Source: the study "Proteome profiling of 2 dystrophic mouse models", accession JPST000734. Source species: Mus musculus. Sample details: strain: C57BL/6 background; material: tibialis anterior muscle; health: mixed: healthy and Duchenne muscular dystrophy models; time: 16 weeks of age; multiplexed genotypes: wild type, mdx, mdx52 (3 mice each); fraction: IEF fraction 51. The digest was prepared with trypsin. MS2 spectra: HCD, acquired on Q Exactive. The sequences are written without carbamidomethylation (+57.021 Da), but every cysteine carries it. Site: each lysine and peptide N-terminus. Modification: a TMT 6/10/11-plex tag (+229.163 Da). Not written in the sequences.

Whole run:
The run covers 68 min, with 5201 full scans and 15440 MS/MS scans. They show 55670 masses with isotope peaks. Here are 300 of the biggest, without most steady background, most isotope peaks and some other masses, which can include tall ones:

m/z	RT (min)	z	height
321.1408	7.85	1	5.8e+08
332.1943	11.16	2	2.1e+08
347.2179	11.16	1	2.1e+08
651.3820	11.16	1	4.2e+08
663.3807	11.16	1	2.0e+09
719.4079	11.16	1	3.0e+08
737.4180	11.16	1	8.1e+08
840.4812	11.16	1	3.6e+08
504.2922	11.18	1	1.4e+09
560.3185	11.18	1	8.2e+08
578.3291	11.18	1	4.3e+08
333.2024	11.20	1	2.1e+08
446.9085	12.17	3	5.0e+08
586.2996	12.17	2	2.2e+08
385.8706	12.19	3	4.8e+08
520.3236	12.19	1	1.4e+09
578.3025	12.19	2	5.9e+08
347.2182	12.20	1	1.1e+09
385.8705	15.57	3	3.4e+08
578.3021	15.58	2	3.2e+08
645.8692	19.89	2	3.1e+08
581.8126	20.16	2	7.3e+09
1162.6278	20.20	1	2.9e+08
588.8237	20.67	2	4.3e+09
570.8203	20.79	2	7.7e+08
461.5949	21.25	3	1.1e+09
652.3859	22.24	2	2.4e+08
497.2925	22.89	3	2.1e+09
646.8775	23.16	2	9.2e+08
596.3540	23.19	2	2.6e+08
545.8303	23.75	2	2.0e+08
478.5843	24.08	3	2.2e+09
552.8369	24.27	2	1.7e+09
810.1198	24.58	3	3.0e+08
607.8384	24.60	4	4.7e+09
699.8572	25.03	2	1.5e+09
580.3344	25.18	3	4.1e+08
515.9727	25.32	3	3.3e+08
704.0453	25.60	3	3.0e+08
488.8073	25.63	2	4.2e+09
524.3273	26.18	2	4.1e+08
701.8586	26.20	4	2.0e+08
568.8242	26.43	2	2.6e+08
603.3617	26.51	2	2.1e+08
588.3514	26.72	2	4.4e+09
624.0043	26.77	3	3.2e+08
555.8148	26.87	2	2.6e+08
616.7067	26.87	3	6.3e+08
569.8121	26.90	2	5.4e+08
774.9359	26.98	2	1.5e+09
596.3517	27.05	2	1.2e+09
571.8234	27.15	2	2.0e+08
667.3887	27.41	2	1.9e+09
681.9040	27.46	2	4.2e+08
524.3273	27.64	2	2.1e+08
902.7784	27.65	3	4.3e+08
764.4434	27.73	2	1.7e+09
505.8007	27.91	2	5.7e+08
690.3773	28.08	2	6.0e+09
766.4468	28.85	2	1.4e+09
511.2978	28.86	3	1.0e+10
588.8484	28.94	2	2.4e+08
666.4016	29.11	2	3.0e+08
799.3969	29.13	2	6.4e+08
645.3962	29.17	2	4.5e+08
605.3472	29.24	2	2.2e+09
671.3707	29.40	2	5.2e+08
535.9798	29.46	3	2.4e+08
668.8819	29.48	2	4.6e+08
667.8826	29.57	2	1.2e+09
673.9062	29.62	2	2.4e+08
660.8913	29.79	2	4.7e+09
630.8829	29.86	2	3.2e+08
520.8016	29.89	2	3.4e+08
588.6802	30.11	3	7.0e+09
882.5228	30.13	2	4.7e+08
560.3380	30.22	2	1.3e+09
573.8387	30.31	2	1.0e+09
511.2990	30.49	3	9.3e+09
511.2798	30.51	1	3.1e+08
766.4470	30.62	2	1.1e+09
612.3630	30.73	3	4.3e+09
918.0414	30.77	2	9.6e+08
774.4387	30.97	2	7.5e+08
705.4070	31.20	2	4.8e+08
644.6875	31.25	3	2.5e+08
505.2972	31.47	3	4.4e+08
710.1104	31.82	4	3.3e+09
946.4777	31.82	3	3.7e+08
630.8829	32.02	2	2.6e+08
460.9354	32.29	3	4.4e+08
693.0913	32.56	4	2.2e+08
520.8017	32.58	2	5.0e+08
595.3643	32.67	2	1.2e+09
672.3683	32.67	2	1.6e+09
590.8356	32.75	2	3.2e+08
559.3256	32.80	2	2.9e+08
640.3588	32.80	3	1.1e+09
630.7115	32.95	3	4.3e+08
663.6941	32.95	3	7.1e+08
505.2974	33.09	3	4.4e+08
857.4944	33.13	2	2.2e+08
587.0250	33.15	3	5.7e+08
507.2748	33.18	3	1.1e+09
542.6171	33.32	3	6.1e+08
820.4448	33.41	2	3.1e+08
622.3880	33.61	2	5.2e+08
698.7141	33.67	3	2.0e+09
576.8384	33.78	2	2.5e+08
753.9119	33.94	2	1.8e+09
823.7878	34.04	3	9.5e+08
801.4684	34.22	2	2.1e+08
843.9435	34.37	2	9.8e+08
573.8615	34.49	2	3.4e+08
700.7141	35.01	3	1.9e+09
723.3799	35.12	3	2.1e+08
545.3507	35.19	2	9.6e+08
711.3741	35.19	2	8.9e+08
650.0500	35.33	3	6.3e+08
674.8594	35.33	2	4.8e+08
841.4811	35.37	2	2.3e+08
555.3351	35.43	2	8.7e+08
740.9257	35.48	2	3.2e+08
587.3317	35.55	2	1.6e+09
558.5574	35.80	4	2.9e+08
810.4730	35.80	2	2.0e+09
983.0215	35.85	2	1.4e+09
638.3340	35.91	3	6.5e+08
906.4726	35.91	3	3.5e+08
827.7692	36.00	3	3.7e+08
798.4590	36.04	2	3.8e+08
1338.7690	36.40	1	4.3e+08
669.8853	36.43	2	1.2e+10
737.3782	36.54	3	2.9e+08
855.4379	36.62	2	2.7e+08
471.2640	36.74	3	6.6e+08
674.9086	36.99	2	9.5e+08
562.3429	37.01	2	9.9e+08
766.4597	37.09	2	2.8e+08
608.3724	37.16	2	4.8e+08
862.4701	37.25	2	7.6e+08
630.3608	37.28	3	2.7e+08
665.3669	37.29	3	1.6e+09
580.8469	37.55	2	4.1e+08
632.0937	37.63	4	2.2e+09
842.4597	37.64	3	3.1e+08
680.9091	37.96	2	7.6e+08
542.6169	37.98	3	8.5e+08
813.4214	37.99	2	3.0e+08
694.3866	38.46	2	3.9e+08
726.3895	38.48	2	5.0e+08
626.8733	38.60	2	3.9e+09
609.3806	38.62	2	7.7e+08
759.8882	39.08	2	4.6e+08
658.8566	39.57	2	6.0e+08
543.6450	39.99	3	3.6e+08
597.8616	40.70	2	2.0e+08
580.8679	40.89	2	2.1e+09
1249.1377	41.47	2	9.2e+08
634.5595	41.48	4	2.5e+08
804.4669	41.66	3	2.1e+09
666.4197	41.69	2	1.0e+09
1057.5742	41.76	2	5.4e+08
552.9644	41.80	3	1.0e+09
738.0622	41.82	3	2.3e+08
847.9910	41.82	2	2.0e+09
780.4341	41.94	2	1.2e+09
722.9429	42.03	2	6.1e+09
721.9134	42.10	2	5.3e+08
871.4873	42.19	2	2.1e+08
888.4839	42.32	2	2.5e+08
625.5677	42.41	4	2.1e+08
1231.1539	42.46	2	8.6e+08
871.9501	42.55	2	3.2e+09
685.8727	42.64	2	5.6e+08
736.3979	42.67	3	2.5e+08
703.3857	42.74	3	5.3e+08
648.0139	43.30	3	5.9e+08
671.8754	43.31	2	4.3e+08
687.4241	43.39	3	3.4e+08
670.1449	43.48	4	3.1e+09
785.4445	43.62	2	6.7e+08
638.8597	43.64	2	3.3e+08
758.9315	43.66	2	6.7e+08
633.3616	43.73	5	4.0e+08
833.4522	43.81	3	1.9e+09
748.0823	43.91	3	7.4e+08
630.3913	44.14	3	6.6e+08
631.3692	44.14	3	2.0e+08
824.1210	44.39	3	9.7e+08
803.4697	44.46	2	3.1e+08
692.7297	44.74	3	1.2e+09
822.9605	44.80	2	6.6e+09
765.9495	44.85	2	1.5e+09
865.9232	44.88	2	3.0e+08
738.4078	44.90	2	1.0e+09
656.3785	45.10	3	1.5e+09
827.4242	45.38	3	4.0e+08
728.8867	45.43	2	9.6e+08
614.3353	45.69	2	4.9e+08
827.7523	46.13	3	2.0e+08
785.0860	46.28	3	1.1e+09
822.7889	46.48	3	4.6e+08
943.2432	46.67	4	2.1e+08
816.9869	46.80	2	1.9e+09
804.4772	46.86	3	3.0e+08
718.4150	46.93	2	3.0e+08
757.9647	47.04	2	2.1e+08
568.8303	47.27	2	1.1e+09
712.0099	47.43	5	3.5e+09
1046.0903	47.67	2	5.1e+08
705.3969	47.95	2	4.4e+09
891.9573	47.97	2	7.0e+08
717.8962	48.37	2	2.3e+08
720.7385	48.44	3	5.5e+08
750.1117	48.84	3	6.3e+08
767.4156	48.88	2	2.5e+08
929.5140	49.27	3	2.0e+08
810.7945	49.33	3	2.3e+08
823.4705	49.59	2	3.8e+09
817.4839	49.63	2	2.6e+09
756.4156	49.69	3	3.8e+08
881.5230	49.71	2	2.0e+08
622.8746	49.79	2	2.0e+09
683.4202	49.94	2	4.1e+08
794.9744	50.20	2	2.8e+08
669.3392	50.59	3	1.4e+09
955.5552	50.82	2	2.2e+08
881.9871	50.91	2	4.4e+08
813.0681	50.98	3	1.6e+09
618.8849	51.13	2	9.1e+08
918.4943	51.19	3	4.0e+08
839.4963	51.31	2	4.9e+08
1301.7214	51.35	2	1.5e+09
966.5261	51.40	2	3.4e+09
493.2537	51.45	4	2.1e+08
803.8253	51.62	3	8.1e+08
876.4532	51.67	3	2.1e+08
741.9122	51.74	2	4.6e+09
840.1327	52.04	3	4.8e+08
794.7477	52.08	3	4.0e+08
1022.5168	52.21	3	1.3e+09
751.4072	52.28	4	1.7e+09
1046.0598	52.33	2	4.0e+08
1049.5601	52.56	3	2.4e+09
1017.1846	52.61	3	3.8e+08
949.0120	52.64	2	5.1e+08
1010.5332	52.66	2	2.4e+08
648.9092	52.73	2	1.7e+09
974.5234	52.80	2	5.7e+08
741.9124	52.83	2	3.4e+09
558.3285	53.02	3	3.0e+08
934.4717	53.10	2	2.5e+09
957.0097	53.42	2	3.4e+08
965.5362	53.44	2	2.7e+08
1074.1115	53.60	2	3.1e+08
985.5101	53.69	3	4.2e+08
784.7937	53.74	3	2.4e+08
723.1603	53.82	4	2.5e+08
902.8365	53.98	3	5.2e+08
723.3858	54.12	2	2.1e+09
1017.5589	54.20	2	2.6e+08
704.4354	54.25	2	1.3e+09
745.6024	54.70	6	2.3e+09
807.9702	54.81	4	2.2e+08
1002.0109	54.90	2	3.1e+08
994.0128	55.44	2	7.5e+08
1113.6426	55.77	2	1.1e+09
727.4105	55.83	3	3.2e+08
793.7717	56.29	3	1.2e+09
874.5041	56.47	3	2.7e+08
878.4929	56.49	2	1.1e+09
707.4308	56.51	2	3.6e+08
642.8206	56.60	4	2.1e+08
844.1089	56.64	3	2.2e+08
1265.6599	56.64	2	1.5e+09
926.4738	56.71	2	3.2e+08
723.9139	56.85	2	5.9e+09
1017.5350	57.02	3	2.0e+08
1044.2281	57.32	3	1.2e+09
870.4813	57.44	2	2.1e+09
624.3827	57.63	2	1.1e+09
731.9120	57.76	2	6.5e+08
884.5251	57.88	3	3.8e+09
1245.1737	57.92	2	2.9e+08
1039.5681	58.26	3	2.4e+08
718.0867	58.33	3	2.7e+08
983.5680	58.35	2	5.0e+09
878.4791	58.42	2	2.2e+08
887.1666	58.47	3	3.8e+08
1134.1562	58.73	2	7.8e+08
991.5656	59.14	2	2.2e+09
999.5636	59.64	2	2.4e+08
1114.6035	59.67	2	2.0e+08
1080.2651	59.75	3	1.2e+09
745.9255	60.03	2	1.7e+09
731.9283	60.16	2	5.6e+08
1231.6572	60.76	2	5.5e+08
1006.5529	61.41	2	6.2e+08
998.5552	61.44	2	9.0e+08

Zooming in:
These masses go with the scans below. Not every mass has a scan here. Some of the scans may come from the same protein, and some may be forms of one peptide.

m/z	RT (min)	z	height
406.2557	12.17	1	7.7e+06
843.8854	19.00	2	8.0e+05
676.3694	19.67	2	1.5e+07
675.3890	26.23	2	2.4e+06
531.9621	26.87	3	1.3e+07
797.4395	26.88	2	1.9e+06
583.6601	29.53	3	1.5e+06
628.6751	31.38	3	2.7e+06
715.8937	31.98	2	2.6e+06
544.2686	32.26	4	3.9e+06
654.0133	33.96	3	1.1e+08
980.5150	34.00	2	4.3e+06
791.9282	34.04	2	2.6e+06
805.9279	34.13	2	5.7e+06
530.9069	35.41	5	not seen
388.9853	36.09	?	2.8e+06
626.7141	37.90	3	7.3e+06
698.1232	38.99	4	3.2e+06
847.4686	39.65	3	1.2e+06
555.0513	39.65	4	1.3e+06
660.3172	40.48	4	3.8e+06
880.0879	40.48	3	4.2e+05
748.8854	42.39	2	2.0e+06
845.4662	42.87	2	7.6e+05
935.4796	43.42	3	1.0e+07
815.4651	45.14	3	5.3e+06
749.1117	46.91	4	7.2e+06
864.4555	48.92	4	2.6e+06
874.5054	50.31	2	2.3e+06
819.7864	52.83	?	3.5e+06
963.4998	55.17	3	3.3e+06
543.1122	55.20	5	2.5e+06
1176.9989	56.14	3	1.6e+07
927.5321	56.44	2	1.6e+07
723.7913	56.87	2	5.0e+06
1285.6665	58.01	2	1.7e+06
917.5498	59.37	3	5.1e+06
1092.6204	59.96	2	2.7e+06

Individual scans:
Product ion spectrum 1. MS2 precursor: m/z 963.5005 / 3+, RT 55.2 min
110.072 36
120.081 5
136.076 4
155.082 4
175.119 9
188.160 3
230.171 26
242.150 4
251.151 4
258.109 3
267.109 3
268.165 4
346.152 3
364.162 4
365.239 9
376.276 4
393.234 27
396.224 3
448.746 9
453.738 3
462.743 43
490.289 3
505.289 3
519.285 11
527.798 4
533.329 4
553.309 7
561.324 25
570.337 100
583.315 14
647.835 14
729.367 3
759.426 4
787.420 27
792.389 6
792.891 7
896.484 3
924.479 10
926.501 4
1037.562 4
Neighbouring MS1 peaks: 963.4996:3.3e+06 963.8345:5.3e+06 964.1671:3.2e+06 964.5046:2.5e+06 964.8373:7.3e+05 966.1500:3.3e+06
Explained peaks: 175.12 [y1+ +R], 570.34 [y5+], 926.50 [y9+], 393.23 [b1+ +Y], 490.29 [b2+ +P], 561.32 [b3+ +A], 787.42 [b5+ +PE], 924.48 [b6+ +H], 462.74 [b6++], 1037.56 [b7+ +L], 519.29 [b7++], 583.32 [b8++ +Q], 647.84 [b9++ +E], 729.37 [b10++ +Y], 553.31 [y5-NH3+], 453.74 [b6-H2O++], 792.39 [b12-H2O++], 365.24 [a1+], 533.33 [a3+], 759.43 [a5+], 896.48 [a6+], 155.08 [internal PG], 242.15 [internal LQ], 251.15 [internal HL], 258.11 [internal QE], 267.11 [internal EH], 268.17 [internal PGL], 346.15 [internal PEH-H2O], 364.16 [internal PEH], 396.22 [internal PGLQ], 110.07 [immonium H], 120.08 [immonium F], 136.08 [immonium Y], 230.17 [cleaved tag], 792.89 [b12-H2O++ isotope]
Top candidate: YPAPEHLQEYGSIFTGALDPGLQR [99%]

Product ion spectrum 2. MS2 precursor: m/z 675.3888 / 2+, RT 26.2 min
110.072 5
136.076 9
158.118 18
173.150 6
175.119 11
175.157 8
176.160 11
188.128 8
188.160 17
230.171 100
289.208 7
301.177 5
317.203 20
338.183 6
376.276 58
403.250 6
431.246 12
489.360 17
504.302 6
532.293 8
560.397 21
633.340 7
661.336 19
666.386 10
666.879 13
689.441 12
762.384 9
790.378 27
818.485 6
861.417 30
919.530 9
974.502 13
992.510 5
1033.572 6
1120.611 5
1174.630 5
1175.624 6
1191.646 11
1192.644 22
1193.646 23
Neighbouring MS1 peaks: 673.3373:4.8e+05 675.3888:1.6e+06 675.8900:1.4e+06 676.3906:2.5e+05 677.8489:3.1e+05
Explained peaks: 376.28 [y1+ +K], 489.36 [y2+ +L], 560.40 [y3+ +A], 689.44 [y4+ +E], 818.49 [y5+ +E], 919.53 [y6+ +T], 1033.57 [y7+ +N], 317.20 [b1+ +S], 431.25 [b2+ +N], 532.29 [b3+ +T], 661.34 [b4+ +E], 790.38 [b5+ +E], 861.42 [b6+ +A], 974.50 [b7+ +L], 289.21 [a1+], 403.25 [a2+], 504.30 [a3+], 633.34 [a4+], 762.38 [a5+], 666.39 [parent-H2O++], 666.88 [parent-NH3++], 230.17 [cleaved tag]
Top candidate: SNTEEALK [99%]

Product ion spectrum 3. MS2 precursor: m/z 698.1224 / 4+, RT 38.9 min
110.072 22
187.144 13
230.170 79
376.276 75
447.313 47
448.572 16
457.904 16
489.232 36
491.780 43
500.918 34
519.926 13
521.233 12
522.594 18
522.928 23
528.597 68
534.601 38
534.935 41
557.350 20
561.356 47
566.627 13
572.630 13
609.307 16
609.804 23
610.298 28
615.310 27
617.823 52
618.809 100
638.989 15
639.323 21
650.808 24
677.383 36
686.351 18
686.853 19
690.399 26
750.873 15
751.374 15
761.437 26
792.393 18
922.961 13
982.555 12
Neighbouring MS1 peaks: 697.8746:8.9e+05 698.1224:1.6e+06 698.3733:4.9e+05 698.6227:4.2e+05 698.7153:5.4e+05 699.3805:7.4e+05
Explained peaks: 376.28 [y1+ +K], 447.31 [y2+ +A], 561.36 [y3+ +N], 690.40 [y4+ +E], 761.44 [y5+ +A], 557.35 [b3+ +IVD], 982.56 [b7+], 491.78 [b7++], 617.82 [b9++ +HD], 686.35 [b10++ +H], 457.90 [b10+++], 750.87 [b11++ +E], 500.92 [b11+++], 534.60 [b12+++ +T], 615.31 [b14+++ +LE], 638.99 [b15+++ +A], 609.31 [b9-NH3++], 792.39 [b12-H2O++], 110.07 [immonium H], 230.17 [cleaved tag], 534.94 [b12+++ isotope], 609.80 [b9-NH3++ isotope], 639.32 [b15+++ isotope], 686.85 [b10++ isotope], 751.37 [b11++ isotope]
Top candidate: IVDRPGDHDHETLEAIAENAK selected as M+1 [99%]

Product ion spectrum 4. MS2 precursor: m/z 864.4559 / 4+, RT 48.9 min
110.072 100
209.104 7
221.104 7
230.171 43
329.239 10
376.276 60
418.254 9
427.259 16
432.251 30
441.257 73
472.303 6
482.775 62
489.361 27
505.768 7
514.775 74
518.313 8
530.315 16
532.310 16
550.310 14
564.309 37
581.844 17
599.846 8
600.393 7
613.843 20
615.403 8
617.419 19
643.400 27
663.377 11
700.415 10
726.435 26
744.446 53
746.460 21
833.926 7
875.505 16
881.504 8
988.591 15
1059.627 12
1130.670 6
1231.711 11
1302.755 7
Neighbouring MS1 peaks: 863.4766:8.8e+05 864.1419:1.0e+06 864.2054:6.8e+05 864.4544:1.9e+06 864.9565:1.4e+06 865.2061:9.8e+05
Explained peaks: 376.28 [y1+ +K], 489.36 [y2+ +L], 617.42 [y3+ +Q], 746.46 [y4+ +E], 875.51 [y5+ +E], 988.59 [y6+ +L], 1059.63 [y7+ +A], 1130.67 [y8+ +A], 1231.71 [y9+ +T], 1302.76 [y10+ +A], 329.24 [b1+ +V], 530.32 [b3+ +NS], 643.40 [b4+ +L], 744.45 [b5+ +T], 881.50 [b6+ +H], 441.26 [b6++], 514.78 [b7++ +M[+15.9949]], 564.31 [b8++ +V], 613.84 [b9++ +V], 663.38 [b10++ +V], 600.39 [y3-NH3+], 726.44 [b5-H2O+], 432.25 [b6-H2O++], 505.77 [b7-H2O++], 615.40 [a4+], 209.10 [internal HA], 110.07 [immonium H], 230.17 [cleaved tag]
Top candidate: VNSLTHM[+15.9949]VVVVDESSGDHATAALEEQLK selected as M+1 [99%]

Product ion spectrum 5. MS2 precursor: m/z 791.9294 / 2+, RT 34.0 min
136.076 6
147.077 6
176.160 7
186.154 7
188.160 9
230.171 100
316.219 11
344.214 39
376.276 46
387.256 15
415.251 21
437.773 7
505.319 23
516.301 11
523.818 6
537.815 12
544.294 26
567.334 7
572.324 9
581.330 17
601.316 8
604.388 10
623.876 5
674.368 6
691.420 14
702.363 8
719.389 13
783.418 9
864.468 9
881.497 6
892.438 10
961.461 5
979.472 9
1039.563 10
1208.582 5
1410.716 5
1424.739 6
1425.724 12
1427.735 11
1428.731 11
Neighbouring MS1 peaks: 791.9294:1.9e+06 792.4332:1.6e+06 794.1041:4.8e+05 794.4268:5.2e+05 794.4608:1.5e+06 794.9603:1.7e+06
Explained peaks: 376.28 [y1+ +K], 505.32 [y2+ +E], 604.39 [y3+ +V], 691.42 [y4+ +S], 881.50 [y5+ +W[+3.9949]], 1039.56 [y7+ +GT], 344.21 [b1+ +N], 415.25 [b2+ +A], 544.29 [b3+ +E], 601.32 [b4+ +G], 702.36 [b5+ +T], 892.44 [b6+ +W[+3.9949]], 979.47 [b7+ +S], 864.47 [y5-NH3+], 961.46 [b7-H2O+], 316.22 [a1+], 387.26 [a2+], 516.30 [a3+], 674.37 [a5+], 783.42 [parent-NH3++], 230.17 [cleaved tag]
Top candidate: NAEGTW[+3.9949]SVEK [90%]

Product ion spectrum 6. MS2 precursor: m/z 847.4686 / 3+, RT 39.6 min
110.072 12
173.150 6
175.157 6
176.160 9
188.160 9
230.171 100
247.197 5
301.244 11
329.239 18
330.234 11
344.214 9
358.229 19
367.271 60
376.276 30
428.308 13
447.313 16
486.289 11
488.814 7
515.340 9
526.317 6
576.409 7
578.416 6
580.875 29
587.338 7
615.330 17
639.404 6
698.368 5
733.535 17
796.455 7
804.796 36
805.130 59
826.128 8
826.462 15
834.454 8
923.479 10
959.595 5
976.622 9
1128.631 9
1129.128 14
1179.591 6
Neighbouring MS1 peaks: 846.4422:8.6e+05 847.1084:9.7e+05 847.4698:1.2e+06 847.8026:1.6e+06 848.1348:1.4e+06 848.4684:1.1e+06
Explained peaks: 376.28 [y1+ +K], 733.54 [y2+ +K], 367.27 [y2++], 976.62 [y4+ +QD], 488.81 [y4++], 580.88 [y6++ +AI], 358.23 [b1+ +Q], 486.29 [b2+ +Q], 615.33 [b3+ +E], 959.60 [y4-NH3+], 698.37 [b4-CH4SO+], 330.23 [a1+], 587.34 [a3+], 826.13 [parent-CH4SO+++], 230.17 [cleaved tag], 826.46 [parent-CH4SO+++ isotope]
Top candidate: QQEM[+15.9949]M[+15.9949]AALTDAIQDKK [90%]

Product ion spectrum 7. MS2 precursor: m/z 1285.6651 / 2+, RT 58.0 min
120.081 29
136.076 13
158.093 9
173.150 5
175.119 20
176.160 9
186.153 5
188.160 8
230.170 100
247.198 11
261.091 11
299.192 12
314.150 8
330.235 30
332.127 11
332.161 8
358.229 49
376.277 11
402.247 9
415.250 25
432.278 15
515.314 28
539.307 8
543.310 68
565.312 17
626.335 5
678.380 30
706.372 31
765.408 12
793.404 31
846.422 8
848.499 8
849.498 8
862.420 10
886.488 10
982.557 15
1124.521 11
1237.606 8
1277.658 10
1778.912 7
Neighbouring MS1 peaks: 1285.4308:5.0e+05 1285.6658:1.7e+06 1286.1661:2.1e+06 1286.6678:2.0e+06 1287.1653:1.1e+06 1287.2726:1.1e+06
Explained peaks: 175.12 [y1+ +R], 402.25 [y4+ +AGV], 565.31 [y5+ +Y], 848.50 [y8+ +AVI], 358.23 [b1+ +Q], 415.25 [b2+ +G], 543.31 [b3+ +Q], 706.37 [b4+ +Y], 793.40 [b5+ +S], 1124.52 [b8+ +P[+15.9949]M[+15.9949]A], 1237.61 [b9+ +I], 158.09 [y1-NH3+], 330.24 [a1+], 515.31 [a3+], 678.38 [a4+], 765.41 [a5+], 261.09 [internal P[+15.9949]M[+15.9949]], 332.13 [internal P[+15.9949]M[+15.9949]A], 332.16 [internal M[+15.9949]AI], 136.08 [immonium Y], 230.17 [cleaved tag], 849.50 [y8+ isotope]
Top candidate: QGQYSP[+15.9949]M[+15.9949]AIEEQVAVIYAGVR [75%]; else something unlisted [25%]

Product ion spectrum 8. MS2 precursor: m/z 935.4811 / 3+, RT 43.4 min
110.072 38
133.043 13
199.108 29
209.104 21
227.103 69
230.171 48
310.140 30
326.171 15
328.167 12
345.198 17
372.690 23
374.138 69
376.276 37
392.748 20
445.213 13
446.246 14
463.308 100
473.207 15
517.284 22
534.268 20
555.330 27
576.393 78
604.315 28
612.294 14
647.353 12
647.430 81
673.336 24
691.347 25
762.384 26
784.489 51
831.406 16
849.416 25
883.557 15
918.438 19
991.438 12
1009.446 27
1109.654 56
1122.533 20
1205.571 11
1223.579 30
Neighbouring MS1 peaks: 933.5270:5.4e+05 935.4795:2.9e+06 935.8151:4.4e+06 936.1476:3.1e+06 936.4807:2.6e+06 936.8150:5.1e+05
Explained peaks: 376.28 [y1+ +K], 463.31 [y2+ +S], 576.39 [y3+ +I], 647.43 [y4+ +A], 784.49 [y5+ +H], 392.75 [y5++], 883.56 [y6+ +V], 1109.65 [y8+ +PE], 555.33 [y8++], 345.20 [b1+ +D], 446.25 [b2+ +T], 517.28 [b3+ +A], 604.32 [b4+ +S], 691.35 [b5+ +S], 762.38 [b6+ +A], 849.42 [b7+ +S], 1009.45 [b8+ +C], 1122.53 [b9+ +L], 1223.58 [b10+ +T], 673.34 [b5-H2O+], 831.41 [b7-H2O+], 991.44 [b8-H2O+], 1205.57 [b10-H2O+], 199.11 [internal TP], 209.10 [internal HA], 227.10 [internal PE], 326.17 [internal VPE], 374.14 [internal PEM[+15.9949]], 473.21 [internal PEM[+15.9949]V], 534.27 [internal PEVHA], 647.35 [internal PEVHAI], 110.07 [immonium H], 133.04 [immonium C(cam)], 230.17 [cleaved tag]
Top candidate: DTASSASCLTPEM[+15.9949]VPEVHAISK [99%]

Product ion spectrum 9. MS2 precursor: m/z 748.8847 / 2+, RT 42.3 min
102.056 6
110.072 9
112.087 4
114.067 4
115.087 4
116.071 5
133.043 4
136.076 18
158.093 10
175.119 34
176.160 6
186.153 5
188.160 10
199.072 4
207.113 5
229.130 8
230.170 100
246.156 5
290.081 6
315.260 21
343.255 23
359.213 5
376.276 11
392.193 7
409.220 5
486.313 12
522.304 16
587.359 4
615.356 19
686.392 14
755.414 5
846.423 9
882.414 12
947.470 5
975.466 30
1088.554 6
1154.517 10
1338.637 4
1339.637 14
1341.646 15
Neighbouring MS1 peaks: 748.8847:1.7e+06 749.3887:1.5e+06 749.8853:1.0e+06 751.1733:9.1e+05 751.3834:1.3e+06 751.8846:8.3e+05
Explained peaks: 175.12 [y1+ +R], 246.16 [y2+ +A], 409.22 [y3+ +Y], 522.30 [y4+ +I], 882.41 [y7+ +ACE], 1154.52 [y9+ +E[+14.0157]E], 343.26 [b1+ +I], 486.31 [b2+ +E[+14.0157]], 615.36 [b3+ +E], 686.39 [b4+ +A], 846.42 [b5+ +C], 975.47 [b6+ +E], 1088.55 [b7+ +I], 158.09 [y1-NH3+], 229.13 [y2-NH3+], 392.19 [y3-NH3+], 315.26 [a1+], 587.36 [a3+], 947.47 [a6+], 290.08 [internal CE], 102.06 [immonium E], 112.09 [immonium R-NH3], 133.04 [immonium C(cam)], 136.08 [immonium Y], 230.17 [cleaved tag]
Top candidate: IE[+14.0157]EACEIYAR [85%]; else something unlisted [15%]

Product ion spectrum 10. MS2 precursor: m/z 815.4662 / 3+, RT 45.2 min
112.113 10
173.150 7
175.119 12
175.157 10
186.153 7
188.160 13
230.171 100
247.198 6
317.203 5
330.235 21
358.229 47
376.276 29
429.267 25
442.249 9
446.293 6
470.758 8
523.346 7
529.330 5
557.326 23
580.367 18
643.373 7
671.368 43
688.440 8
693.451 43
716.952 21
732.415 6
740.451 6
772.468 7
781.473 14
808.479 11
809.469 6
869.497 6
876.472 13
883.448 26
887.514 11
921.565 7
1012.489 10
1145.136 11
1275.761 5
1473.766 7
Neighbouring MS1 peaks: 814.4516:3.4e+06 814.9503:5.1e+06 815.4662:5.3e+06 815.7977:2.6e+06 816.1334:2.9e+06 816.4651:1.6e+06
Explained peaks: 376.28 [y1+ +K], 523.35 [y2+ +F], 580.37 [y3+ +G], 693.45 [y4+ +L], 808.48 [y5+ +D], 921.57 [y6+ +L], 688.44 [y8++ +PK], 716.95 [y9++ +G], 781.47 [y10++ +E], 887.51 [y12++ +PD], 358.23 [b1+ +Q], 429.27 [b2+ +A], 557.33 [b3+ +Q], 671.37 [b4+ +N], 883.45 [b6+ +PD], 1012.49 [b7+ +E], 876.47 [b12++], 772.47 [y10-H2O++], 330.24 [a1+], 529.33 [a3+], 643.37 [a4+], 809.47 [parent-H2O+++], 230.17 [cleaved tag]
Top candidate: QAQNPDEGPKLDLGFK [99%]

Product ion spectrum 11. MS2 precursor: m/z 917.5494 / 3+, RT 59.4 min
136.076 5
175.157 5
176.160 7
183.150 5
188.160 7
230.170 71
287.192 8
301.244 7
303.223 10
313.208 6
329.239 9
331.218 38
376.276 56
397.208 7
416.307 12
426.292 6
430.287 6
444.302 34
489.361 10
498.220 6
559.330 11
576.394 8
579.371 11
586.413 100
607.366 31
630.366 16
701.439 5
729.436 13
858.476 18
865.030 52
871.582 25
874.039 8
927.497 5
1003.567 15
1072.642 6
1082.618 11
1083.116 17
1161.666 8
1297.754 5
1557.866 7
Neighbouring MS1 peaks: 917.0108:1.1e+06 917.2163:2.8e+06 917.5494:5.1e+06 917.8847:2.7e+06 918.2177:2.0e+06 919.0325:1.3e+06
Explained peaks: 376.28 [y1+ +K], 489.36 [y2+ +L], 586.41 [y3+ +P], 701.44 [y4+ +D], 874.04 [y14++], 331.22 [b1+ +T], 444.30 [b2+ +I], 607.37 [b3+ +Y], 1003.57 [b7+], 1082.62 [b18++], 865.03 [y14-H2O++], 426.29 [b2-H2O+], 303.22 [a1+], 416.31 [a2+], 579.37 [a3+], 397.21 [internal PLAD], 498.22 [internal PEGVD], 136.08 [immonium Y], 230.17 [cleaved tag], 1083.12 [b18++ isotope]
Top candidate: TIYPLADLLARPLPEGVDPLK selected as M+1 [90%]

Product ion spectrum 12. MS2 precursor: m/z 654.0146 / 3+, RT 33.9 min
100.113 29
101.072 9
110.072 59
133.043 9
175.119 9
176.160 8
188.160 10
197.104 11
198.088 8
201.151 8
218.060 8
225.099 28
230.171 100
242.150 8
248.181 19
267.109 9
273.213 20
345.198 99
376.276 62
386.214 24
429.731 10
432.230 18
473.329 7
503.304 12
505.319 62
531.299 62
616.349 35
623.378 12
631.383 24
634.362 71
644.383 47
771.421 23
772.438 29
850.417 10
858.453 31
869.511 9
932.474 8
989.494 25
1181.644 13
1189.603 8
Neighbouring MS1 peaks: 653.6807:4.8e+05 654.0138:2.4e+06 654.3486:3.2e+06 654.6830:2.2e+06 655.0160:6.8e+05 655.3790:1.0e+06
Explained peaks: 376.28 [y1+ +K], 505.32 [y2+ +E], 634.36 [y3+ +E], 771.42 [y4+ +H], 386.21 [y4++], 858.45 [y5+ +S], 429.73 [y5++], 345.20 [b1+ +N[+0.9840]], 432.23 [b2+ +S], 531.30 [b3+ +V], 644.38 [b4+ +L], 772.44 [b5+ +Q], 932.47 [b6+ +C], 989.49 [b7+ +G], 1189.60 [b9+ +IS], 616.35 [y3-H2O+], 503.30 [a3+], 197.10 [internal SH-CO], 218.06 [internal CG], 225.10 [internal SH], 242.15 [internal LQ], 267.11 [internal HE], 101.07 [immonium Q], 110.07 [immonium H], 133.04 [immonium C(cam)], 230.17 [cleaved tag]
Top candidate: N[+0.9840]SVLQCGISHEEK [99%]

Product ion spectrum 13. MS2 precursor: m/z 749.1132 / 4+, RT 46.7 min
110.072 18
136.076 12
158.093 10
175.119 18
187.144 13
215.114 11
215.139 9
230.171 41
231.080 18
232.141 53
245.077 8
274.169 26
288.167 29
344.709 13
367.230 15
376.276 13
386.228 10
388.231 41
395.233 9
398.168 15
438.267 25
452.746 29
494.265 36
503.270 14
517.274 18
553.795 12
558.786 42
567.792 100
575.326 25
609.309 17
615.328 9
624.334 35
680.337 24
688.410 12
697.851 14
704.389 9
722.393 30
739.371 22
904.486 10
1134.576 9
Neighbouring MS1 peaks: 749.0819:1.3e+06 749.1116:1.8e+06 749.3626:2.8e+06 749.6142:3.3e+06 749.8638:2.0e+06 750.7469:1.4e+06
Explained peaks: 175.12 [y1+ +R], 232.14 [y2+ +G], 388.23 [y4+ +GV], 517.27 [y5+ +E], 680.34 [y6+ +Y], 367.23 [b1+ +H], 438.27 [b2+ +A], 575.33 [b3+ +H], 288.17 [b3++], 688.41 [b4+ +L], 344.71 [b4++], 395.23 [b5++ +T], 904.49 [b6+ +D], 452.75 [b6++], 503.27 [b7++ +T], 1134.58 [b8+ +E], 567.79 [b8++], 624.33 [b9++ +I], 697.85 [b10++ +M[+15.9949]], 158.09 [y1-NH3+], 215.11 [y2-NH3+], 386.23 [b5-H2O++], 494.27 [b7-H2O++], 558.79 [b8-H2O++], 615.33 [b9-H2O++], 739.37 [b11-H2O++], 187.14 [internal LT-CO], 215.14 [internal LT], 245.08 [internal DE], 110.07 [immonium H], 136.08 [immonium Y], 230.17 [cleaved tag]
Top candidate: HAHLTDTEIM[+15.9949]TLVDETNM[+15.9949]YEGVGR [99%]

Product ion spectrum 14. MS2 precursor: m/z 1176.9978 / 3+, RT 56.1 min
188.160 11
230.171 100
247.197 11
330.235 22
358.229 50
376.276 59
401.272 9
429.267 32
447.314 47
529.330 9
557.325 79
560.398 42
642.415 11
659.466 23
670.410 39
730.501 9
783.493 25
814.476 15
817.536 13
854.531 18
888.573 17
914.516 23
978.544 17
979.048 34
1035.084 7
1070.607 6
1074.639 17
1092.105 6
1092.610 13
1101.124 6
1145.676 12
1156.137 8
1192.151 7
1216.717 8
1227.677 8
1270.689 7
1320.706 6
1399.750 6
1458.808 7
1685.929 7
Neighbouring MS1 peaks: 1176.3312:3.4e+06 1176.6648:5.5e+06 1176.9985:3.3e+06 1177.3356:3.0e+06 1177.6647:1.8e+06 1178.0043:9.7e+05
Explained peaks: 376.28 [y1+ +K], 447.31 [y2+ +A], 560.40 [y3+ +L], 659.47 [y4+ +V], 330.24 [y4++], 730.50 [y5+ +A], 817.54 [y6+ +S], 888.57 [y7+ +A], 1074.64 [y9+ +GE], 1145.68 [y10+ +A], 1216.72 [y11+ +A], 1458.81 [y13+ +NQ], 358.23 [b1+ +Q], 429.27 [b2+ +A], 557.33 [b3+ +Q], 670.41 [b4+ +I], 783.49 [b5+ +L], 854.53 [b6+ +A], 1070.61 [b8+ +SE], 1270.69 [b10+ +AE], 814.48 [b11++ +K], 914.52 [b13++ +AE], 978.54 [b14++ +Q], 1035.08 [b15++ +I], 1092.11 [b16++ +N], 1156.14 [b17++ +Q], 401.27 [a2+], 529.33 [a3+], 642.42 [a4+], 230.17 [cleaved tag], 979.05 [b14++ isotope], 1092.61 [b16++ isotope]
Top candidate: QAQILASEAEKAEQINQAAGEASAVLAK selected as M+2 [95%]

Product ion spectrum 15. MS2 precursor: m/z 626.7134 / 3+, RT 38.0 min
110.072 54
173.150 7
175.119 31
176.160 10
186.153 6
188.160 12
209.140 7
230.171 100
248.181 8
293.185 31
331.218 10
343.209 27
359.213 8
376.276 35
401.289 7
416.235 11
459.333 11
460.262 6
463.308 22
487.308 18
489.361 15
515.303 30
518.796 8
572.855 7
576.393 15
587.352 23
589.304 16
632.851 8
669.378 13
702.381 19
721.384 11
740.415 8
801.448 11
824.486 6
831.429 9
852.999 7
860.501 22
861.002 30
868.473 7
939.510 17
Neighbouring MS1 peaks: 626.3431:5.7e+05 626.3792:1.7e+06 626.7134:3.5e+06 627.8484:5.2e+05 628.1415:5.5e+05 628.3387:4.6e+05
Explained peaks: 376.28 [y1+ +K], 489.36 [y2+ +L], 459.33 [y4++ +AK], 487.31 [b3+ +GTV], 230.17 [cleaved tag]
Top candidate: GTVASGEEAKLK selected as M+1 [75%]; else something unlisted [25%]

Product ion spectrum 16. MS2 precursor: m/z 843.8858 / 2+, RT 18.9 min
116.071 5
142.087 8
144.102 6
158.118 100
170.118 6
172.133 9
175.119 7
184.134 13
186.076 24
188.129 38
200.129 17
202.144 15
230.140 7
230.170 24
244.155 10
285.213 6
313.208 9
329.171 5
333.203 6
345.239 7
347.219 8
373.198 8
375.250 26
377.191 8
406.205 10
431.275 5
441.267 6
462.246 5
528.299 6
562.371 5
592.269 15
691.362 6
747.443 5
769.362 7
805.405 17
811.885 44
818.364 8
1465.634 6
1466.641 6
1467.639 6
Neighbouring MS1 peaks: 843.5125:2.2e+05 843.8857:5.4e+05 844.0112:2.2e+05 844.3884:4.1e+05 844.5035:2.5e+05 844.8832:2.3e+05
Explained peaks: 175.12 [y1+ +R], 406.21 [y4+ +SSG], 592.27 [y6+ +GE], 818.36 [y8+ +PE], 441.27 [b2-CH4SO+], 528.30 [b3-CH4SO+], 691.36 [b4-CH4SO+], 805.41 [b5-CH4SO+], 811.89 [parent-CH4SO++], 230.17 [cleaved tag]
Top candidate: M[+15.9949]QSYNPEGESSGR [90%]

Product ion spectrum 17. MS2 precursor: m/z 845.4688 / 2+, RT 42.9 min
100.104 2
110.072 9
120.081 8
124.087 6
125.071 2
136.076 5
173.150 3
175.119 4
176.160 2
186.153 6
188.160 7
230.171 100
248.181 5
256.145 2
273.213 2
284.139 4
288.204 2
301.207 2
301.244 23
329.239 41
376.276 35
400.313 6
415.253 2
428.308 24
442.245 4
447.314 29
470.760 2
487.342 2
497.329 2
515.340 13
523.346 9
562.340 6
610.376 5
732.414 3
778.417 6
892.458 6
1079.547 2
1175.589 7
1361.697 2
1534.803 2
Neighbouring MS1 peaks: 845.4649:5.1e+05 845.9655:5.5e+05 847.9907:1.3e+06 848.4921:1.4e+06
Explained peaks: 376.28 [y1+ +K], 447.31 [y2+ +A], 562.34 [y3+ +D], 778.42 [y5+ +SE], 892.46 [y6+ +N], 1175.59 [y8+ +PW], 1361.70 [y10+ +VS], 329.24 [b1+ +V], 428.31 [b2+ +V], 515.34 [b3+ +S], 497.33 [b3-H2O+], 301.24 [a1+], 400.31 [a2+], 487.34 [a3+], 256.15 [internal PW-CO], 284.14 [internal PW], 230.17 [cleaved tag]
Top candidate: VVSPWNSEDAK [99%]

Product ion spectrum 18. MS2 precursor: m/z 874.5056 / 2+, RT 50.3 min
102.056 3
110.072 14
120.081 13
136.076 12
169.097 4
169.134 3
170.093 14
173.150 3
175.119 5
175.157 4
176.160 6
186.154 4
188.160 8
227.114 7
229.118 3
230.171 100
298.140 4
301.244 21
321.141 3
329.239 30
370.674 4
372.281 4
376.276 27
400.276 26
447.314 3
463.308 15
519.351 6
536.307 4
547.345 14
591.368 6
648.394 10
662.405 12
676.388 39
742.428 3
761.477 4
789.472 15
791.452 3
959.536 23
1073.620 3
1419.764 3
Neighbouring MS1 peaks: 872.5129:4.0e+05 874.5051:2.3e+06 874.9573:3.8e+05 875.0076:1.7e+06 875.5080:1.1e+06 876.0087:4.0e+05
Explained peaks: 376.28 [y1+ +K], 463.31 [y2+ +S], 591.37 [y3+ +Q], 662.41 [y4+ +A], 791.45 [y5+ +E], 959.54 [y7+ +PA], 1419.76 [y11+], 329.24 [b1+ +V], 400.28 [b2+ +A], 547.35 [b3+ +F], 676.39 [b4+ +E], 789.47 [b5+ +L], 301.24 [a1+], 372.28 [a2+], 519.35 [a3+], 648.39 [a4+], 761.48 [a5+], 169.10 [internal PA], 298.14 [internal PAE], 102.06 [immonium E], 120.08 [immonium F], 230.17 [cleaved tag]
Top candidate: VAFELPAEAQSK [99%]

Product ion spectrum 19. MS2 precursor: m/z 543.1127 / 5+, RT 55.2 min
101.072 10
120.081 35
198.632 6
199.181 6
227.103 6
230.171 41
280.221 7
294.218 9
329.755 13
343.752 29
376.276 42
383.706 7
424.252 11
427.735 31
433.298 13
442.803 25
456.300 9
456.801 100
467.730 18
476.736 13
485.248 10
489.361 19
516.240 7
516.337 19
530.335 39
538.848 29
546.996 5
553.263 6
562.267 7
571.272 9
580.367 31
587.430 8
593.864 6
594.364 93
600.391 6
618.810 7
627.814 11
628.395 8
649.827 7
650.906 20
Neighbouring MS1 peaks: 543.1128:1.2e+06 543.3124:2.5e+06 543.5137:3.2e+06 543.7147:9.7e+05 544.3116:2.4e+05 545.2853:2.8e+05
Explained peaks: 376.28 [y1+ +K], 489.36 [y2+ +L], 649.83 [y10++], 587.43 [b1+ +K], 294.22 [b1++], 343.75 [b2++ +V], 456.80 [b4++ +PE], 530.34 [b5++ +F], 594.36 [b6++ +Q], 650.91 [b7++ +L], 600.39 [y3-NH3+], 227.10 [internal PE], 101.07 [immonium Q], 120.08 [immonium F], 230.17 [cleaved tag]
Top candidate: KVPEFQLLIGDDATAQLK plus a calcium ion in place of two protons (+37.947 Da), site not determined [90%]

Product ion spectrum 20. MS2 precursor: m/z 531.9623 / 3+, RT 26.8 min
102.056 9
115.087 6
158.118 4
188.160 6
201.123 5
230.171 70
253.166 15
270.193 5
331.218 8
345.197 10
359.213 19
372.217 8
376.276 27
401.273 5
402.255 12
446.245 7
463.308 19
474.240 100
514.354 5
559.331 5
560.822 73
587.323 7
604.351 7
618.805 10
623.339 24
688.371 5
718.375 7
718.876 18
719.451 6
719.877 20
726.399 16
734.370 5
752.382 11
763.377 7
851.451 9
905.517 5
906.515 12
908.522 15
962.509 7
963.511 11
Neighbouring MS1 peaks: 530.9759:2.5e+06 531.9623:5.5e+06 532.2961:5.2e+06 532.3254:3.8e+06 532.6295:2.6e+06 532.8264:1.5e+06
Explained peaks: 376.28 [y1+ +K], 463.31 [y2+ +S], 623.34 [y3+ +C], 752.38 [y4+ +E], 851.45 [y5+ +V], 560.82 [y7++ +LR], 359.21 [b1+ +E], 474.24 [b2+ +D], 587.32 [b3+ +L], 372.22 [b4++ +R], 734.37 [y4-H2O+], 726.40 [b4-NH3+], 331.22 [a1+], 446.25 [a2+], 559.33 [a3+], 270.19 [internal LR], 102.06 [immonium E], 230.17 [cleaved tag]
Top candidate: EDLRVECSK [99%]

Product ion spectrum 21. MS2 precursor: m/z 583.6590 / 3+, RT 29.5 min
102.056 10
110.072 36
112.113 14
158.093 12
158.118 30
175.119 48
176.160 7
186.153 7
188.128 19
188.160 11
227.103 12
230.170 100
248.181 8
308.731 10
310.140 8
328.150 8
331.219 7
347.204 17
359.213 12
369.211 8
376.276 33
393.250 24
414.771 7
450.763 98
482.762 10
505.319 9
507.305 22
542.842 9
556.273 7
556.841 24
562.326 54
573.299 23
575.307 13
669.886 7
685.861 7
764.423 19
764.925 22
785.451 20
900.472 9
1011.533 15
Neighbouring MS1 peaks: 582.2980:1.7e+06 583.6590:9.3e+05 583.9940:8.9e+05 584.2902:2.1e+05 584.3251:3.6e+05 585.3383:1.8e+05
Explained peaks: 175.12 [y1+ +R], 347.20 [y3+ +TA], 573.30 [y5+ +PE], 785.45 [y7+ +LV], 900.47 [y8+ +D], 482.76 [b4++], 158.09 [y1-NH3+], 556.27 [y5-NH3+], 562.33 [parent-CH4SO+++], 102.06 [immonium E], 230.17 [cleaved tag]
Top candidate: M[+15.9949]KDDLVPETAR [99%]

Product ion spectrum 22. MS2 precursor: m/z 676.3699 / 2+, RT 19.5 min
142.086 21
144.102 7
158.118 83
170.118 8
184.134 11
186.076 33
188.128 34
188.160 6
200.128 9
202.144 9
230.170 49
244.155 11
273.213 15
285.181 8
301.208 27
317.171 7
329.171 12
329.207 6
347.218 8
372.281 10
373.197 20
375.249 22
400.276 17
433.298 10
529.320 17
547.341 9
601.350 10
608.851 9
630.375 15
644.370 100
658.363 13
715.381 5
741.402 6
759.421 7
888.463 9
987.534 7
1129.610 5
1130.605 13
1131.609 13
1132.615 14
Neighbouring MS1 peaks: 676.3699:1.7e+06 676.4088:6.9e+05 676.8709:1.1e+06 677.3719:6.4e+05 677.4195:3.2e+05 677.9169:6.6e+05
Explained peaks: 433.30 [y2+ +GK], 547.34 [y3+ +N], 301.21 [b1+ +A], 400.28 [b2+ +V], 529.32 [b3+ +E], 658.36 [b4+ +E], 630.38 [y4-CH4SO+], 759.42 [y5-CH4SO+], 888.46 [y6-CH4SO+], 987.53 [y7-CH4SO+], 741.40 [b5-CH4SO+], 273.21 [a1+], 372.28 [a2+], 644.37 [parent-CH4SO++], 230.17 [cleaved tag]
Top candidate: AVEEM[+15.9949]NGK [85%]; else something unlisted [15%]

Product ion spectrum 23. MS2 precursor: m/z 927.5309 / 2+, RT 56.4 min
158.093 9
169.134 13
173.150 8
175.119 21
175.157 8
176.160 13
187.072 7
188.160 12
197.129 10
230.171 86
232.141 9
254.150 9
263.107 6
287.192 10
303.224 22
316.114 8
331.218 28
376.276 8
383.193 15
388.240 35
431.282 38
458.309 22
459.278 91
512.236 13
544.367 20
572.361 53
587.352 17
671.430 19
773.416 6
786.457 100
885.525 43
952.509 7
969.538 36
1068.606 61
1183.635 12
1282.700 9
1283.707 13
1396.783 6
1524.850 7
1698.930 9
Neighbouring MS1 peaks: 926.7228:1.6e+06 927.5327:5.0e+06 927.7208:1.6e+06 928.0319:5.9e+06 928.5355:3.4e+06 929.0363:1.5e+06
Explained peaks: 175.12 [y1+ +R], 232.14 [y2+ +G], 458.31 [y4+ +LL], 587.35 [y5+ +E], 773.42 [y7+ +GE], 969.54 [y9+ +PV], 1068.61 [y10+ +V], 1183.64 [y11+ +D], 1282.70 [y12+ +V], 331.22 [b1+ +T], 388.24 [b2+ +G], 459.28 [b3+ +A], 572.36 [b4+ +I], 671.43 [b5+ +V], 786.46 [b6+ +D], 885.53 [b7+ +V], 158.09 [y1-NH3+], 952.51 [y9-NH3+], 303.22 [a1+], 431.28 [a3+], 544.37 [a4+], 169.13 [internal VP-CO], 187.07 [internal GE], 197.13 [internal VP], 254.15 [internal PVG], 316.11 [internal GEE], 383.19 [internal PVGE], 512.24 [internal PVGEE], 230.17 [cleaved tag], 1283.71 [y12+ isotope]
Top candidate: TGAIVDVPVGEELLGR [99%]

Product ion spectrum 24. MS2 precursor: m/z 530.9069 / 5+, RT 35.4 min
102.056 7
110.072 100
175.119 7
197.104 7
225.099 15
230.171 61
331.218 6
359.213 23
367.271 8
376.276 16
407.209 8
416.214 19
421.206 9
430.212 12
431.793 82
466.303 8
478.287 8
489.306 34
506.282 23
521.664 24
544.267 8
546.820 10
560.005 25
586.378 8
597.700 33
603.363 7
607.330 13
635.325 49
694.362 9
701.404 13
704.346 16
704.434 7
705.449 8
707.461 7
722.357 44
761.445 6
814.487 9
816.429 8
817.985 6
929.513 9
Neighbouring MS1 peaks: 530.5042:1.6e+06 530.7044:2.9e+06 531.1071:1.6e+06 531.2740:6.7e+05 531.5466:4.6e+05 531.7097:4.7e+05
Explained peaks: 376.28 [y1+ +K], 367.27 [y2++ +K], 431.79 [y3++ +E], 489.31 [y4++ +N[+0.9840]], 546.82 [y5++ +D], 603.36 [y6++ +L], 521.66 [y7+++ +K], 560.01 [y8+++ +D], 597.70 [y9+++ +L], 359.21 [b1+ +E], 506.28 [b2+ +F], 635.33 [b3+ +E], 722.36 [b4+ +S], 430.21 [b5++ +H], 544.27 [b7++ +LD], 704.35 [b4-H2O+], 421.21 [b5-H2O++], 331.22 [a1+], 478.29 [a2+], 607.33 [a3+], 694.36 [a4+], 197.10 [internal SH-CO], 225.10 [internal SH], 586.38 [internal LDK], 701.40 [internal DKLD], 102.06 [immonium E], 110.07 [immonium H], 230.17 [cleaved tag]
Top candidate: EFESHLDKLDN[+0.9840]EKK selected as M+1 [90%]

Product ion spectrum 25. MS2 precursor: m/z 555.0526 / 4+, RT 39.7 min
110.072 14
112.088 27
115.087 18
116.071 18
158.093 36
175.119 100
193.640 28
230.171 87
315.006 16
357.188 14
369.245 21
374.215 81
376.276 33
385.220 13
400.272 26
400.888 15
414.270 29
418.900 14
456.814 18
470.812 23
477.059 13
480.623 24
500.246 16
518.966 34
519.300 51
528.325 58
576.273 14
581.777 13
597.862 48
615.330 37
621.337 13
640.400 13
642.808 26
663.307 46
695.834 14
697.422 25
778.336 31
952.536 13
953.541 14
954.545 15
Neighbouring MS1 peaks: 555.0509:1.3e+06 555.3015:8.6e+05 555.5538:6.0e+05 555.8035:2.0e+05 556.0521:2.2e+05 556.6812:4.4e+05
Explained peaks: 175.12 [y1+ +R], 374.22 [y3+ +QA], 576.27 [y5+ +SD], 663.31 [y6+ +S], 778.34 [y7+ +D], 581.78 [y10++ +RLD], 695.83 [y12++ +LD], 193.64 [b1++ +R], 414.27 [b6++], 470.81 [b7++ +L], 528.33 [b8++ +D], 480.62 [b11+++ +RLD], 518.97 [b12+++ +D], 615.33 [b15+++ +SSD], 158.09 [y1-NH3+], 357.19 [y3-NH3+], 640.40 [b4-NH3+], 697.42 [b5-NH3+], 597.86 [b9-NH3++], 385.22 [internal LDR], 500.25 [internal DRLD], 112.09 [immonium R-NH3], 230.17 [cleaved tag], 519.30 [b12+++ isotope]
Top candidate: RLTGGLLDRLDDSSDQAR [99%]

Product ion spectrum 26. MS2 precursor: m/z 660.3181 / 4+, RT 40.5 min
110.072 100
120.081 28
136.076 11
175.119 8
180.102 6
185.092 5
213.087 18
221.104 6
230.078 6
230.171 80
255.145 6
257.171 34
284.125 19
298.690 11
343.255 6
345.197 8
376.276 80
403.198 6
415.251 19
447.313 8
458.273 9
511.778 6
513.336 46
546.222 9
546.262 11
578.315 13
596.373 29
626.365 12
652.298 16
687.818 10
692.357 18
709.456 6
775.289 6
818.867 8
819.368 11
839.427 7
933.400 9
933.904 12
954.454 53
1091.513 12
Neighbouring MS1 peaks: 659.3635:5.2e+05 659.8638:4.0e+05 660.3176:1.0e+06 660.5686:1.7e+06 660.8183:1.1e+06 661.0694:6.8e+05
Explained peaks: 376.28 [y1+ +K], 513.34 [y2+ +H], 257.17 [y2++], 415.25 [b2+ +GQ], 578.32 [b3+ +Y], 692.36 [b4+ +N], 839.43 [b5+ +F], 954.45 [b6+ +D], 1091.51 [b7+ +H], 546.26 [b7++], 652.30 [b9++ +PD], 687.82 [b10++ +A], 818.87 [b12++ +FD], 933.40 [b14++ +ND], 596.37 [y3-CH4SO+], 709.46 [y4-CH4SO+], 185.09 [internal PD-CO], 213.09 [internal PD], 230.08 [internal DN], 284.13 [internal PDA], 546.22 [internal PDAFD], 110.07 [immonium H], 120.08 [immonium F], 136.08 [immonium Y], 230.17 [cleaved tag], 819.37 [b12++ isotope], 933.90 [b14++ isotope]
Top candidate: GQYNFDHPDAFDNDLM[+15.9949]HK [99%]

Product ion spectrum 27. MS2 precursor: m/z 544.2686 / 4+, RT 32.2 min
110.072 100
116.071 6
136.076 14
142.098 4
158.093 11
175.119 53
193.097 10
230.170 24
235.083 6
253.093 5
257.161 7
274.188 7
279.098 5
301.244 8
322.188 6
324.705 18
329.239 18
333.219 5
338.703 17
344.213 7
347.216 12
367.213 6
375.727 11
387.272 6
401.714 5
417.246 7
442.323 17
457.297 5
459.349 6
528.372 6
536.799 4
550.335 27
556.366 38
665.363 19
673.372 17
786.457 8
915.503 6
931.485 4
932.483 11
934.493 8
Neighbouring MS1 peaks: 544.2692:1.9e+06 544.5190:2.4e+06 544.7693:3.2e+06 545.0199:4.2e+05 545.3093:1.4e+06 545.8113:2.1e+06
Explained peaks: 175.12 [y1+ +R], 274.19 [y2+ +V], 387.27 [y3+ +I], 550.34 [y4+ +Y], 665.36 [y5+ +D], 401.71 [y6++ +H], 329.24 [b1+ +V], 442.32 [b2+ +L], 556.37 [b3+ +N], 347.22 [b4++ +H], 375.73 [b5++ +G], 158.09 [y1-NH3+], 257.16 [y2-NH3+], 338.70 [b4-NH3++], 367.21 [b5-NH3++], 301.24 [a1+], 528.37 [a3+], 253.09 [internal HD], 279.10 [internal YD], 110.07 [immonium H], 136.08 [immonium Y], 230.17 [cleaved tag]
Top candidate: VLNHGYDDDNHDYIVR [99%]

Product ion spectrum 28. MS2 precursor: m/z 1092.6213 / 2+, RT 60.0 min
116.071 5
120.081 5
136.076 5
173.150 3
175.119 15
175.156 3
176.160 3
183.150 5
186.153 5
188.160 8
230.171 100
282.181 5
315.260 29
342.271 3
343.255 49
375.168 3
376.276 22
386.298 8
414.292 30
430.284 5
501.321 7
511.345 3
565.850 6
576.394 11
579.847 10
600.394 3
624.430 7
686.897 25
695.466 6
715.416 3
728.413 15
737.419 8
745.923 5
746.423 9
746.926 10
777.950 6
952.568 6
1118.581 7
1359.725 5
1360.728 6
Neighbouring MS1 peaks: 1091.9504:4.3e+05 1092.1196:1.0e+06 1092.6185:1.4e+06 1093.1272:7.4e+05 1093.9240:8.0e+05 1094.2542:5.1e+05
Explained peaks: 175.12 [y1+ +R], 1360.73 [y12+], 343.26 [b1+ +I], 414.29 [b2+ +A], 511.35 [b3+ +P], 624.43 [b4+ +L], 695.47 [b5+ +A], 952.57 [b8+ +EGA], 315.26 [a1+], 386.30 [a2+], 282.18 [internal APL], 136.08 [immonium Y], 230.17 [cleaved tag]
Top candidate: IAPLAEGALP[+15.9949]YNLAELQR [35%]; else something unlisted [65%]

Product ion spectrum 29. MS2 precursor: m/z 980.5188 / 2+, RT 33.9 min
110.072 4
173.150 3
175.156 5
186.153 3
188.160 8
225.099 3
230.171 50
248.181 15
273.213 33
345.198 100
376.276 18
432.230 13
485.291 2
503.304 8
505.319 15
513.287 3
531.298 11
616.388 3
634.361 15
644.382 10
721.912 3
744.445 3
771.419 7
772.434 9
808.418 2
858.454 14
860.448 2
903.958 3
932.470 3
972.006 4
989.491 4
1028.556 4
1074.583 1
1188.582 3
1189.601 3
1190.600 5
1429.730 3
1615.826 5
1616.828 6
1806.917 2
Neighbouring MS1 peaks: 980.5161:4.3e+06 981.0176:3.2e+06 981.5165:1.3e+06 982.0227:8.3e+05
Same neutral mass as scan 12, at another charge and at about the same time. Recurring here: scan 12's b6+, b7+, b9+, y1+, y2+, y3+, y4+ and y5+.
Explained peaks: 376.28 [y1+ +K], 505.32 [y2+ +E], 634.36 [y3+ +E], 771.42 [y4+ +H], 858.45 [y5+ +S], 1028.56 [y7+ +GI], 1188.58 [y8+ +C], 1429.73 [y10+ +LQ], 1615.83 [y12+ +SV], 808.42 [y12++], 345.20 [b1+ +N[+0.9840]], 432.23 [b2+ +S], 531.30 [b3+ +V], 644.38 [b4+ +L], 772.43 [b5+ +Q], 932.47 [b6+ +C], 989.49 [b7+ +G], 1189.60 [b9+ +IS], 513.29 [b3-H2O+], 503.30 [a3+], 616.39 [a4+], 744.45 [a5+], 972.01 [parent-NH3++], 225.10 [internal SH], 110.07 [immonium H], 230.17 [cleaved tag], 1190.60 [b9+ isotope], 1616.83 [y12+ isotope]
Top candidate: N[+0.9840]SVLQCGISHEEK [99%]

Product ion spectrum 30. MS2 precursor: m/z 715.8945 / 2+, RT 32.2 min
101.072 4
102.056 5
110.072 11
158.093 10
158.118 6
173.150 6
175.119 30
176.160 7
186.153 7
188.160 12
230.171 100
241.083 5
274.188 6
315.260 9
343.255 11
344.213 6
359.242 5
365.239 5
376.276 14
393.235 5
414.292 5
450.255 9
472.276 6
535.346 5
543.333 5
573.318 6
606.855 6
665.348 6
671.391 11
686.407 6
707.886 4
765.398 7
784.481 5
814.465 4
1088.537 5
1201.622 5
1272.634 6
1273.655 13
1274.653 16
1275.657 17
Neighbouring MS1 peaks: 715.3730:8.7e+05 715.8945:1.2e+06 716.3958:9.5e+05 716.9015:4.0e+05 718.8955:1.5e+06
Explained peaks: 175.12 [y1+ +R], 1088.54 [y9+], 343.26 [b1+ +L], 414.29 [b2+ +A], 543.33 [b3+ +E], 671.39 [b4+ +Q], 784.48 [b5+ +L], 158.09 [y1-NH3+], 315.26 [a1+], 101.07 [immonium Q], 102.06 [immonium E], 230.17 [cleaved tag]
Top candidate: LAEQLSQQER [99%]

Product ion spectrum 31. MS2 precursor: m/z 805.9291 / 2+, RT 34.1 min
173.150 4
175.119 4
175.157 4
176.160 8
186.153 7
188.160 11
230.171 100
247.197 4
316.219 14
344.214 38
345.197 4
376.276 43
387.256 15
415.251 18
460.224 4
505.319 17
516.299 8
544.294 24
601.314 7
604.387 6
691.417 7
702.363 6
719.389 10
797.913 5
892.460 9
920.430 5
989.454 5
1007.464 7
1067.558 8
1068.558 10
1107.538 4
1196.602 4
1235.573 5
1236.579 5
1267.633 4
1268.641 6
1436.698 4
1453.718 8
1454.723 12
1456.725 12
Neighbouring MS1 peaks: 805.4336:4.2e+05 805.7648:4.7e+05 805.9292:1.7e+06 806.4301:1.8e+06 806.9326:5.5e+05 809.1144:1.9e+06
Against scan 5, the neutral mass is about 28.00 Da heavier. The peaks in common include scan 5's b2+, b3+, b4+, b5+, y1+, y2+, y3+ and y4+. Shifted by that mass: scan 5's b6+ to 920.43, b7+ to 1007.46, y7+ to 1067.56.
Explained peaks: 376.28 [y1+ +K], 505.32 [y2+ +E], 604.39 [y3+ +V], 691.42 [y4+ +S], 1067.56 [y7+ +GTW[+31.9898]], 1196.60 [y8+ +E], 1267.63 [y9+ +A], 344.21 [b1+ +N], 415.25 [b2+ +A], 544.29 [b3+ +E], 601.31 [b4+ +G], 702.36 [b5+ +T], 920.43 [b6+ +W[+31.9898]], 1007.46 [b7+ +S], 1235.57 [b9+ +VE], 892.46 [y5-NH3+], 989.45 [b7-H2O+], 316.22 [a1+], 387.26 [a2+], 516.30 [a3+], 230.17 [cleaved tag], 1068.56 [y7+ isotope], 1236.58 [b9+ isotope], 1268.64 [y9+ isotope]
Top candidate: NAEGTW[+31.9898]SVEK [90%]

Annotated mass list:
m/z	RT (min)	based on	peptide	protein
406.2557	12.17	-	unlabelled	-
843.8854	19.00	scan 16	M[+15.9949]QSYNPEGESSGR	Polr2m
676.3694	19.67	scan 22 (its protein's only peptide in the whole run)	AVEEM[+15.9949]NGK	Pabpc4 (rests on one peptide)
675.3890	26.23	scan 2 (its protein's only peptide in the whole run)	SNTEEALK	Akap13 (rests on one peptide)
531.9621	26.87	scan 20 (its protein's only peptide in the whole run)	EDLRVECSK	Htatsf1 (rests on one peptide)
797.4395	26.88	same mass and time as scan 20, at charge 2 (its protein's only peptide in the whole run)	EDLRVECSK	Htatsf1 (rests on one peptide)
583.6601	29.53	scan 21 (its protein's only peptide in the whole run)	M[+15.9949]KDDLVPETAR	Zfp512b (rests on one peptide)
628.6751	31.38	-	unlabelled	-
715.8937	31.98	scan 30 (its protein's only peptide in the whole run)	LAEQLSQQER	Mmrn1 (rests on one peptide)
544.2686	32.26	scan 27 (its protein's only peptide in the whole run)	VLNHGYDDDNHDYIVR	Dyrk1b (rests on one peptide)
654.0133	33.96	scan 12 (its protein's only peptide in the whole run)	N[+0.9840]SVLQCGISHEEK	Ampd1 (rests on one peptide)
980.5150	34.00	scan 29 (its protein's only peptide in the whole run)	N[+0.9840]SVLQCGISHEEK	Ampd1 (rests on one peptide)
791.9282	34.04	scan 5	NAEGTW[+3.9949]SVEK	Selenbp1
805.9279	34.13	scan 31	NAEGTW[+31.9898]SVEK	Selenbp1
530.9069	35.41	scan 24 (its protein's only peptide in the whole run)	EFESHLDKLDN[+0.9840]EKK selected as M+1	Smyd2 (rests on one peptide)
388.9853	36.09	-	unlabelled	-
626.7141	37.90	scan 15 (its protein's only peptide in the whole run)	GTVASGEEAKLK selected as M+1 (uncertain)	Chd2, if the peptide is right (rests on one peptide)
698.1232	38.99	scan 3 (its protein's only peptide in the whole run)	IVDRPGDHDHETLEAIAENAK selected as M+1	Trnt1 (rests on one peptide)
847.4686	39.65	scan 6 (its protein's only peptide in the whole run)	QQEM[+15.9949]M[+15.9949]AALTDAIQDKK	Gcn1 (rests on one peptide)
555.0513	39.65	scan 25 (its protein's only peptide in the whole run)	RLTGGLLDRLDDSSDQAR	Ank3 (rests on one peptide)
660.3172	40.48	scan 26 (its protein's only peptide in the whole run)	GQYNFDHPDAFDNDLM[+15.9949]HK	Uck1 (rests on one peptide)
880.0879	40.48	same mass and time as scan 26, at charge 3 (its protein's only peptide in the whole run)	GQYNFDHPDAFDNDLM[+15.9949]HK	Uck1 (rests on one peptide)
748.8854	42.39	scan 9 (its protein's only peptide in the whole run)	IE[+14.0157]EACEIYAR	Napa (rests on one peptide)
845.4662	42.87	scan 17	VVSPWNSEDAK	Pdhb
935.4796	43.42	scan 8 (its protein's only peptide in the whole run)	DTASSASCLTPEM[+15.9949]VPEVHAISK	Dglucy (rests on one peptide)
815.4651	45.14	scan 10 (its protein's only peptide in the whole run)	QAQNPDEGPKLDLGFK	Necap2 (rests on one peptide)
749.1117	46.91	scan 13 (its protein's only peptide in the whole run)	HAHLTDTEIM[+15.9949]TLVDETNM[+15.9949]YEGVGR	Pfdn1 (rests on one peptide)
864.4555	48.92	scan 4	VNSLTHM[+15.9949]VVVVDESSGDHATAALEEQLK selected as M+1	Dmd
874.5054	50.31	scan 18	VAFELPAEAQSK	Pdhb
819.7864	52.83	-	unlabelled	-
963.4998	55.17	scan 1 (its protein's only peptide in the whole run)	YPAPEHLQEYGSIFTGALDPGLQR	Washc1 (rests on one peptide)
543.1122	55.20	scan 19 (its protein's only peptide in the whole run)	KVPEFQLLIGDDATAQLK + a calcium ion in place of two protons (+37.947 Da) (site open)	Mpi (rests on one peptide)
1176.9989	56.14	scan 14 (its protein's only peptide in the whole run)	QAQILASEAEKAEQINQAAGEASAVLAK selected as M+2	Stoml2 (rests on one peptide)
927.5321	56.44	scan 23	TGAIVDVPVGEELLGR	Atp5f1a
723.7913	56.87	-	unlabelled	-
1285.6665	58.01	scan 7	QGQYSP[+15.9949]M[+15.9949]AIEEQVAVIYAGVR (uncertain)	Atp5f1a, if the peptide is right
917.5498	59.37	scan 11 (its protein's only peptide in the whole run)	TIYPLADLLARPLPEGVDPLK selected as M+1	Svil (rests on one peptide)
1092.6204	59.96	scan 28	IAPLAEGALP[+15.9949]YNLAELQR (only a guess)	Slc25a12, if the peptide is right

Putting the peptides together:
- Scans 17 and 18: 2 peptides of Pyruvate dehydrogenase E1 component subunit beta, mitochondrial (Pdhb, Q9D051). These scans cover residues 174-184 and 208-219 of its 359 residues.